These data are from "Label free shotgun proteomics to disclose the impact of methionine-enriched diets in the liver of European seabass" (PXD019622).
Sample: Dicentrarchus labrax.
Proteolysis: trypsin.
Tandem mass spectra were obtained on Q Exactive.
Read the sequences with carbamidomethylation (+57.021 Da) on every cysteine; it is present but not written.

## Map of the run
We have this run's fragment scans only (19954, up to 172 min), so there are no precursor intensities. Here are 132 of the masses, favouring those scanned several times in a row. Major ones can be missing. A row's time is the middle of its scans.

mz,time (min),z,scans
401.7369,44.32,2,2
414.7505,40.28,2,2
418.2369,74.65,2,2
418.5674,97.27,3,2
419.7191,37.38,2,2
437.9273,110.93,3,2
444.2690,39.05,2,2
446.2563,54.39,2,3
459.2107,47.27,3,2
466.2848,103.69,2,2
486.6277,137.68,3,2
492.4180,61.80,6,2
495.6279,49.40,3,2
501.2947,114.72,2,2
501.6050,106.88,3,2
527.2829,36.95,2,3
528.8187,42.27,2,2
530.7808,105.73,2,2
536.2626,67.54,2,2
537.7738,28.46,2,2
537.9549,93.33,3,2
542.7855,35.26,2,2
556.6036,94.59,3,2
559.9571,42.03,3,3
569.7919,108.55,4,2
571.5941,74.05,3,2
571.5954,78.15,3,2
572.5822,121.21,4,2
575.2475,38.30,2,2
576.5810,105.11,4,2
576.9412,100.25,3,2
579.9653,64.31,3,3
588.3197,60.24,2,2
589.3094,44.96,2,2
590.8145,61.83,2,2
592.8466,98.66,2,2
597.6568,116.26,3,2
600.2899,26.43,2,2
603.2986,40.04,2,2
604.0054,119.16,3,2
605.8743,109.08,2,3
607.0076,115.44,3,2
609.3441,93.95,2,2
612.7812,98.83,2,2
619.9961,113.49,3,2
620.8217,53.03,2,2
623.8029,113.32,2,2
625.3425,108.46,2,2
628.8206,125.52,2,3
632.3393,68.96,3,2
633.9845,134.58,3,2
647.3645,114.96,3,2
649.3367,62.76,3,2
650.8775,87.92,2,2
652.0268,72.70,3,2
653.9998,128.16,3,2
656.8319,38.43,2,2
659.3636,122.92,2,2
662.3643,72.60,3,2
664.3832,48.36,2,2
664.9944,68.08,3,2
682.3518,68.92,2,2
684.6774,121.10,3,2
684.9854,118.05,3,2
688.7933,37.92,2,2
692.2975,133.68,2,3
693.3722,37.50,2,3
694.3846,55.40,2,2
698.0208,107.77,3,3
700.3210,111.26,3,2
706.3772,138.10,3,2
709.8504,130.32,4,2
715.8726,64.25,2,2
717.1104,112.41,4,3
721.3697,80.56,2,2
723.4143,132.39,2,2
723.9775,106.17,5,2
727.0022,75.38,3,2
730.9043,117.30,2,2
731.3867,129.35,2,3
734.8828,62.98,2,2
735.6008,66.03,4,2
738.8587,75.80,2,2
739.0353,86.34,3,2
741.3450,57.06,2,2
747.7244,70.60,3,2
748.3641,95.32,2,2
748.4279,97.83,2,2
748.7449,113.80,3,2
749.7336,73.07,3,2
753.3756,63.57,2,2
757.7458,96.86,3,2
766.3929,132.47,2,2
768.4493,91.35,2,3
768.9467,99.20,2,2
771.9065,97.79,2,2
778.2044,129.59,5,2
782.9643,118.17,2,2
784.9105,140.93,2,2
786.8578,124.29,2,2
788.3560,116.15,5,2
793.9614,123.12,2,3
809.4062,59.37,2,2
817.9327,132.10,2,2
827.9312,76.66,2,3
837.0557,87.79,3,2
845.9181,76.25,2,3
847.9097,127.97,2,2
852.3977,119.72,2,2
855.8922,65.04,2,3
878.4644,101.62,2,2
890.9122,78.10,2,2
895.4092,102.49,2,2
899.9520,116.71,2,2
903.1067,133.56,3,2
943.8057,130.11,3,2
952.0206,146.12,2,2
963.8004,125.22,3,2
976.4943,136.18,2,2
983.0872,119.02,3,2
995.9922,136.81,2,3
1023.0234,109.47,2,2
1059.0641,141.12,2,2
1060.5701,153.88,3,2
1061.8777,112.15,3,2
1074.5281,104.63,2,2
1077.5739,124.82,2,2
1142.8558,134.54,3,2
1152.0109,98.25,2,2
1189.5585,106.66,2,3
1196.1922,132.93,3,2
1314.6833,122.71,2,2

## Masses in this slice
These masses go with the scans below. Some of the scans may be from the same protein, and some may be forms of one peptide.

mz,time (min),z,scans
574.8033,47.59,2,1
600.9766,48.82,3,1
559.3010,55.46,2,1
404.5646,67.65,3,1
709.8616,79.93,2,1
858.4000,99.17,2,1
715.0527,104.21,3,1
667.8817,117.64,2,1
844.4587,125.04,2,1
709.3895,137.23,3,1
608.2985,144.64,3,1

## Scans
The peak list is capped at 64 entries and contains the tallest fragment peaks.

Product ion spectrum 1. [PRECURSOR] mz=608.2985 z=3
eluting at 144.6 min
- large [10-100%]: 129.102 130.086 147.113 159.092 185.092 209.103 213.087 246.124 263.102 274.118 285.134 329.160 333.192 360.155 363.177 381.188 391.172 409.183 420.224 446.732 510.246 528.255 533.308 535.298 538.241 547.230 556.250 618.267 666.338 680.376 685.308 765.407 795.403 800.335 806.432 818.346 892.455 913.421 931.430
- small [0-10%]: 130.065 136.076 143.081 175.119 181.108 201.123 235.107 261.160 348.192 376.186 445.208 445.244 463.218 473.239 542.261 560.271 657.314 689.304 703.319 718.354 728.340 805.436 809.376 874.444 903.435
Sequence: EAAHFFDLPDFLSWK
Probability correct: 99%
Protein: FGGY carbohydrate kinase domain-containing protein (fggy, A0A8C4FB93)
Peak identities:
* 129.102 = y_1-H2O
* 130.086 = y_1-NH3
* 143.081 = int. AA
* 147.113 = y_1
* 159.092 = W immonium
* 181.108 = int. AH-CO
* 185.092 = int. PD-CO
* 201.123 = int. LS
* 209.103 = int. AH
* 213.087 = int. PD
* 235.107 = int. FD-CO
* 246.124 = int. SW-CO
* 261.160 = int. FL
* 263.102 = int. FD
* 274.118 = int. SW
* 285.134 = int. HF
* 333.192 = y_2
* 348.192 = int. FLS
* 360.155 = int. PDF
* 376.186 = int. FDL
* 381.188 = a_4
* 391.172 = b_4-H2O
* 409.183 = b_4
* 420.224 = y_3
* 446.732 = y_7^2
* 463.218 = int. DFLS
* 473.239 = int. FDLP
* 528.255 = a_5
* 533.308 = y_4
* 538.241 = b_5-H2O
* 547.230 = int. HFFD
* 556.250 = b_5
* 560.271 = int. PDFLS
* 680.376 = y_5
* 685.308 = b_6-H2O
* 703.319 = b_6
* 795.403 = y_6
* 800.335 = b_7-H2O
* 818.346 = b_7
* 874.444 = y_7-H2O
* 892.455 = y_7
* 903.435 = a_8
* 913.421 = b_8-H2O
* 931.430 = b_8

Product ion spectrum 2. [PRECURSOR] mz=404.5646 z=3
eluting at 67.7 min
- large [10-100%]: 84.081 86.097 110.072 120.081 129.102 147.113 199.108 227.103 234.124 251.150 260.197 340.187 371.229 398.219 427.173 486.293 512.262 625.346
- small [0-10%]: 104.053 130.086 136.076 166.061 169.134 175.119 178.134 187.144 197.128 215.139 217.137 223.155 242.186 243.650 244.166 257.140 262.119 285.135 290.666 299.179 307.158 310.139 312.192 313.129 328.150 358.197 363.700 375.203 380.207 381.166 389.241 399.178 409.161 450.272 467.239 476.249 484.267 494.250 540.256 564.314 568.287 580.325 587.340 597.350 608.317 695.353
Sequence: LHFNITPEIK
Probability correct: 99%
Protein: Carnitine O-acetyltransferase a (A0A8C4F0H7)
Peak identities:
* 84.081 = K-NH3 immonium
* 86.097 = L/I immonium
* 110.072 = H immonium
* 120.081 = F immonium
* 129.102 = y_1-H2O
* 130.086 = y_1-NH3
* 147.113 = y_1
* 187.144 = int. IT-CO
* 197.128 = int. IT-H2O
* 199.108 = int. TP
* 215.139 = int. IT
* 223.155 = a_2
* 227.103 = int. PE
* 234.124 = int. FN-CO
* 242.186 = y_2-H2O
* 243.650 = y_4^2
* 251.150 = b_2
* 257.140 = int. HF-CO
* 260.197 = y_2
* 262.119 = int. FN
* 285.135 = int. HF
* 310.139 = int. TPE-H2O
* 312.192 = int. ITP
* 328.150 = int. TPE
* 340.187 = int. PEI
* 363.700 = b_6^2
* 371.229 = y_3-H2O
* 375.203 = int. FNI
* 380.207 = b_3-H2O
* 389.241 = y_3
* 398.219 = b_3
* 399.178 = int. HFN
* 476.249 = int. FNIT
* 484.267 = a_4
* 486.293 = y_4
* 494.250 = b_4-H2O
* 512.262 = b_4
* 587.340 = y_5
* 597.350 = a_5
* 608.317 = b_5-NH3
* 625.346 = b_5

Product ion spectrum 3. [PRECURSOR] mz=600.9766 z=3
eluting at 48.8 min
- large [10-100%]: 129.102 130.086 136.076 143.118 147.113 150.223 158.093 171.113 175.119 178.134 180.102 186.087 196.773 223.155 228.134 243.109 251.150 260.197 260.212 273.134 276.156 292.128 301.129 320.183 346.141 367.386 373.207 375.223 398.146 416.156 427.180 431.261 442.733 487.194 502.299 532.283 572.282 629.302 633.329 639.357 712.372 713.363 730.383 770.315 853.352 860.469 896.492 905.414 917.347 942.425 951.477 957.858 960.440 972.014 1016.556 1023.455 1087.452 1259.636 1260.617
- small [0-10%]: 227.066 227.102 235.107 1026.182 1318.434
Sequence: HIYQSFESAVHAGQVK
Probability correct: 90%
Protein: Plectin b (plecb, A0A8C4DZ82)
Peak identities:
* 129.102 = y_1-H2O
* 130.086 = y_1-NH3
* 136.076 = Y immonium
* 147.113 = y_1
* 223.155 = a_2
* 251.150 = b_2
* 320.183 = y_6^2
* 431.261 = y_4
* 502.299 = y_5
* 629.302 = b_5
* 639.357 = y_6
* 896.492 = y_9
* 905.414 = b_7
* 1259.636 = y_12

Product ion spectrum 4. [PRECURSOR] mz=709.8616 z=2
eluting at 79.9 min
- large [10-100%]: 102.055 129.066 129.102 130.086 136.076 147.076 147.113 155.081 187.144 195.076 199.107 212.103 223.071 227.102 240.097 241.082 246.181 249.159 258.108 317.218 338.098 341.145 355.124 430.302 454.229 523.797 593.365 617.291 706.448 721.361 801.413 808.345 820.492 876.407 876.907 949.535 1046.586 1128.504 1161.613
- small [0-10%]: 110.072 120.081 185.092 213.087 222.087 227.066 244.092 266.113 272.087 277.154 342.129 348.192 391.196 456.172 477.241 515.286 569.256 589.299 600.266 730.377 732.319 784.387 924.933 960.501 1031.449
Sequence: EQDPENLYLAVK
Probability correct: 99%
Protein: Interferon-induced protein with tetratricopeptide repeats 1-like (A0A8C4E7B8)
Peak identities:
* 102.055 = a_1
* 129.102 = y_1-H2O
* 130.086 = y_1-NH3
* 136.076 = Y immonium
* 147.113 = y_1
* 185.092 = int. DP-CO
* 199.107 = int. PE-CO
* 213.087 = int. DP
* 227.102 = int. PE
* 240.097 = b_2-H2O
* 241.082 = b_2-NH3
* 244.092 = int. QD
* 246.181 = y_2
* 249.159 = int. LY-CO
* 258.108 = b_2
* 277.154 = int. LY
* 317.218 = y_3
* 341.145 = int. QDP
* 342.129 = int. DPE
* 348.192 = int. YLA
* 355.124 = b_3-H2O
* 391.196 = int. NLY
* 430.302 = y_4
* 454.229 = int. PENL
* 456.172 = int. DPEN
* 515.286 = y_9-NH3^2
* 523.797 = y_9^2
* 593.365 = y_5
* 617.291 = int. PENLY
* 706.448 = y_6
* 730.377 = int. PENLYL
* 808.345 = b_7-H2O
* 820.492 = y_7
* 949.535 = y_8
* 1046.586 = y_9
* 1161.613 = y_10

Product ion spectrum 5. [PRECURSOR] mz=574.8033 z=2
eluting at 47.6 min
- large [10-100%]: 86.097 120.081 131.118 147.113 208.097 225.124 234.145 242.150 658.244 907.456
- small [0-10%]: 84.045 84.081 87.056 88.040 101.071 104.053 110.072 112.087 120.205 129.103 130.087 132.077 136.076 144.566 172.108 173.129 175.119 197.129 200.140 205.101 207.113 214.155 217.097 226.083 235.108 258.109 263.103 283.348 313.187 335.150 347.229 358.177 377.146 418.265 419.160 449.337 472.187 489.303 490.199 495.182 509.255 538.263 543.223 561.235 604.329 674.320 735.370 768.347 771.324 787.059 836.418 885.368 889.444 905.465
Sequence: LQATMDAALSK
Probability correct: 99%
Protein: Plectin b (plecb, A0A8C4DZ82)
Peak identities:
* 84.045 = Q-NH3 immonium
* 84.081 = K-NH3 immonium
* 86.097 = L/I immonium
* 88.040 = D immonium
* 101.071 = Q immonium
* 104.053 = M immonium
* 129.103 = y_1-H2O
* 130.087 = y_1-NH3
* 147.113 = y_1
* 214.155 = a_2
* 225.124 = b_2-NH3
* 234.145 = y_2
* 242.150 = b_2
* 258.109 = int. DAA
* 313.187 = b_3
* 347.229 = y_3
* 418.265 = y_4
* 419.160 = int. ATMD
* 489.303 = y_5
* 509.255 = y_10-H2O^2
* 604.329 = y_6
* 735.370 = y_7
* 836.418 = y_8
* 889.444 = y_9-H2O
* 907.456 = y_9

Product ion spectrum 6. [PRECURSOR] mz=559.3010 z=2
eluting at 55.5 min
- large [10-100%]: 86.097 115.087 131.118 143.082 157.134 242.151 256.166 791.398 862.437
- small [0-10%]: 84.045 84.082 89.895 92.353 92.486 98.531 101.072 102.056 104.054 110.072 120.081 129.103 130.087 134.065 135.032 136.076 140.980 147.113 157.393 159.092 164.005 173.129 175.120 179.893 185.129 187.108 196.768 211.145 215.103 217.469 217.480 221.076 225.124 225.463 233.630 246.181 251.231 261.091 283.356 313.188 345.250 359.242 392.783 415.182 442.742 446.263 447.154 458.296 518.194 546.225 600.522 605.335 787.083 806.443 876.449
Sequence: AALAGEMEVVK
Probability correct: 99%
Protein: Cell division cycle 5-like protein (A0A8C4HFS6)
Peak identities:
* 84.045 = E-H2O immonium
* 84.082 = K-NH3 immonium
* 86.097 = L/I immonium
* 102.056 = E immonium
* 104.054 = M immonium
* 115.087 = a_2
* 129.103 = y_1-H2O
* 130.087 = y_1-NH3
* 143.082 = b_2
* 147.113 = y_1
* 157.134 = int. AL-CO
* 185.129 = int. AL
* 242.151 = int. LAG
* 246.181 = y_2
* 256.166 = b_3
* 261.091 = int. EM
* 313.188 = int. ALAG
* 345.250 = y_3
* 447.154 = int. GEME
* 605.335 = y_5
* 791.398 = y_7
* 862.437 = y_8

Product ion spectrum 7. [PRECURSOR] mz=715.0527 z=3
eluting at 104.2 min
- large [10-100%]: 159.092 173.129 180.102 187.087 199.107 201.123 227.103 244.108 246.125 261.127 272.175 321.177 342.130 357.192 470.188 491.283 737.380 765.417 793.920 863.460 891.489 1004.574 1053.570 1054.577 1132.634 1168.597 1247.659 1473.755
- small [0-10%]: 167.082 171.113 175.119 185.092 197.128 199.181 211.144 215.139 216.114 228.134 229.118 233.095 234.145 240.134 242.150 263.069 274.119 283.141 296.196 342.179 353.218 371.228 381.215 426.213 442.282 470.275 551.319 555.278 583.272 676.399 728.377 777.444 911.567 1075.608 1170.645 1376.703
Sequence: unknown

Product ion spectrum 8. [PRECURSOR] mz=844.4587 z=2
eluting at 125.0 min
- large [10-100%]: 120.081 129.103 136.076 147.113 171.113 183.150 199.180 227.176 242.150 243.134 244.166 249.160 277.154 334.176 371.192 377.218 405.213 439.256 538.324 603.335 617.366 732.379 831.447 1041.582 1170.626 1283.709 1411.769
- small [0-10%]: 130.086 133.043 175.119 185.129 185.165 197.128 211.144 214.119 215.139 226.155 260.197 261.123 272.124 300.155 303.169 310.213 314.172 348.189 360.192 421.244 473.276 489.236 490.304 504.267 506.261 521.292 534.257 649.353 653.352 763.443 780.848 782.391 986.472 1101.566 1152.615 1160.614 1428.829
Sequence: YIGALEPIVEVDELK
Probability correct: 99%
Protein: Carnitine O-acetyltransferase a (A0A8C4F0H7)
Peak identities:
* 129.103 = y_1-H2O
* 130.086 = y_1-NH3
* 136.076 = Y immonium
* 147.113 = y_1
* 171.113 = int. IG
* 183.150 = int. PI-CO
* 185.129 = int. AL
* 211.144 = int. PI
* 215.139 = int. LE-CO
* 242.150 = int. IGA
* 243.134 = int. LE
* 249.160 = a_2
* 260.197 = y_2
* 277.154 = b_2
* 310.213 = int. PIV
* 314.172 = int. ALE
* 334.176 = b_3
* 371.192 = int. GALE
* 377.218 = a_4
* 405.213 = b_4
* 439.256 = int. EPIV
* 504.267 = y_4
* 521.292 = y_9^2
* 538.324 = int. PIVEV
* 603.335 = y_5
* 653.352 = int. PIVEVD
* 732.379 = y_6
* 831.447 = y_7
* 1041.582 = y_9
* 1152.615 = y_10-H2O
* 1170.626 = y_10
* 1283.709 = y_11
* 1411.769 = y_13

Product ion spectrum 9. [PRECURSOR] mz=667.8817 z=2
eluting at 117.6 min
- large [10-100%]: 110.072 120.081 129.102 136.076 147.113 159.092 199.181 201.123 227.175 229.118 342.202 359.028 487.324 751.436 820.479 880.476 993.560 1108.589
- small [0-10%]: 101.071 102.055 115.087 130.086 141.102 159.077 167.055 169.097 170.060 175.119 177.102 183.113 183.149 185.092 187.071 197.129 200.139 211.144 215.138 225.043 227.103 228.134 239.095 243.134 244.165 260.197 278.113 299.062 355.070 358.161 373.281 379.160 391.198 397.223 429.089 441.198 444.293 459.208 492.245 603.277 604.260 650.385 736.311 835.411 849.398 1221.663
Sequence: IIDLETYNLLK
Probability correct: 99%
Protein: Plectin b (plecb, A0A8C4DZ82)
Peak identities:
* 102.055 = E immonium
* 129.102 = y_1-H2O
* 130.086 = y_1-NH3
* 136.076 = Y immonium
* 147.113 = y_1
* 199.181 = a_2
* 200.139 = int. NL-CO
* 201.123 = int. ID-CO
* 215.138 = int. LE-CO
* 227.175 = b_2
* 228.134 = int. NL
* 229.118 = int. ID
* 243.134 = int. LE
* 260.197 = y_2
* 278.113 = int. YN
* 342.202 = b_3
* 358.161 = int. DLE
* 373.281 = y_3
* 379.160 = int. TYN
* 391.198 = int. YNL
* 459.208 = int. DLET
* 487.324 = y_4
* 492.245 = int. TYNL
* 650.385 = y_5
* 751.436 = y_6
* 880.476 = y_7
* 993.560 = y_8
* 1108.589 = y_9
* 1221.663 = y_10

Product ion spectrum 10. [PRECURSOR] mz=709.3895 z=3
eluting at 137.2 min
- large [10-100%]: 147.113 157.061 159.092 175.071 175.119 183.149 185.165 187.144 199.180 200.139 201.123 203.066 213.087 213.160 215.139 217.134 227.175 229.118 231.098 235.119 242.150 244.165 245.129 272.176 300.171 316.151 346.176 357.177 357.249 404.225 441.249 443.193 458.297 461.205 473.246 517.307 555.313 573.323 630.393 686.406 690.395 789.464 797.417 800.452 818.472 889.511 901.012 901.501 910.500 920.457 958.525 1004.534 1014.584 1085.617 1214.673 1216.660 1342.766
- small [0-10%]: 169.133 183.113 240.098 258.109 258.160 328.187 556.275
Sequence: ILQEAQNLMALTNIDTPLK
Probability correct: 99%
Protein: Cell division cycle 5-like protein (A0A8C4HFS6)
Peak identities:
* 147.113 = y_1
* 199.180 = a_2
* 227.175 = b_2
* 357.249 = y_3
* 458.297 = y_4
* 555.313 = b_5
* 573.323 = y_5
* 686.406 = y_6
* 797.417 = b_7
* 800.452 = y_7
* 901.501 = y_8
* 910.500 = b_8
* 1014.584 = y_9
* 1085.617 = y_10
* 1216.660 = y_11

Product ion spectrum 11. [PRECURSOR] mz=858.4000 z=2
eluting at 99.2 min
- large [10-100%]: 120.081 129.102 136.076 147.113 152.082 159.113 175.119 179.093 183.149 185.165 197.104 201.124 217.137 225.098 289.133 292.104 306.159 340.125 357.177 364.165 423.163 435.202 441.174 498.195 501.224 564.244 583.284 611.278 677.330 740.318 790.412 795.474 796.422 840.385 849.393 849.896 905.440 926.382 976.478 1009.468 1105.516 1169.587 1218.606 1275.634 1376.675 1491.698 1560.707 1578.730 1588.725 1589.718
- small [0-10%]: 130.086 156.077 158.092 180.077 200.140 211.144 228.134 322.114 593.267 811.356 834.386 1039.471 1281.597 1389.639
Sequence: HSDTGLEADILEEMR
Probability correct: 99%
Protein: Interferon-induced protein with tetratricopeptide repeats 1-like (A0A8C4E7B8)
Peak identities:
* 158.092 = y_1-NH3
* 175.119 = y_1
* 197.104 = a_2
* 225.098 = b_2
* 289.133 = y_2-NH3
* 306.159 = y_2
* 322.114 = b_3-H2O
* 340.125 = b_3
* 423.163 = b_4-H2O
* 435.202 = y_3
* 441.174 = b_4
* 498.195 = b_5
* 564.244 = y_4
* 583.284 = a_6
* 593.267 = b_6-H2O
* 611.278 = b_6
* 677.330 = y_5
* 740.318 = b_7
* 790.412 = y_6
* 811.356 = b_8
* 849.393 = precursor-H2O^2
* 849.896 = precursor-H2O^2 iso1
* 905.440 = y_7
* 926.382 = b_9
* 976.478 = y_8
* 1039.471 = b_10
* 1105.516 = y_9
* 1218.606 = y_10
* 1275.634 = y_11
* 1281.597 = b_12
* 1376.675 = y_12
* 1491.698 = y_13
* 1560.707 = y_14-H2O
* 1578.730 = y_14

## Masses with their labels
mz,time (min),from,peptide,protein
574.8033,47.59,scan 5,LQATMDAALSK,plecb
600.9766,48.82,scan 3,HIYQSFESAVHAGQVK,plecb
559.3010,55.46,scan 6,AALAGEMEVVK,Cell division cycle 5-like protein (A0A8C4HFS6)
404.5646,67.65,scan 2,LHFNITPEIK,Carnitine O-acetyltransferase a (A0A8C4F0H7)
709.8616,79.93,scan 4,EQDPENLYLAVK,Interferon-induced protein with tetratricopeptide repeats 1-like (A0A8C4E7B8)
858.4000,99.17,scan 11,HSDTGLEADILEEMR,Interferon-induced protein with tetratricopeptide repeats 1-like (A0A8C4E7B8)
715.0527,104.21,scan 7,no label,-
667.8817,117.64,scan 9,IIDLETYNLLK,plecb
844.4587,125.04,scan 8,YIGALEPIVEVDELK,Carnitine O-acetyltransferase a (A0A8C4F0H7)
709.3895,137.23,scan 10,ILQEAQNLMALTNIDTPLK,Cell division cycle 5-like protein (A0A8C4HFS6)
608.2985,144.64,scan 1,EAAHFFDLPDFLSWK,fggy

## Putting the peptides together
- Scans 2 and 8: 2 peptides of Carnitine O-acetyltransferase a (A0A8C4F0H7). These scans cover residues 54-68 and 385-394 of its 637 residues.
- Scans 3, 5 and 9: 3 peptides of Plectin b (plecb, A0A8C4DZ82). These scans cover residues 1479-1494, 3683-3693 and 4786-4796 of its 5660 residues.
- Scans 4 and 11: 2 peptides of Interferon-induced protein with tetratricopeptide repeats 1-like (A0A8C4E7B8). These scans cover residues 189-203 and 207-218 of its 436 residues.
- Scans 6 and 10: 2 peptides of Cell division cycle 5-like protein (A0A8C4HFS6). These scans cover residues 364-382 and 642-652 of its 813 residues.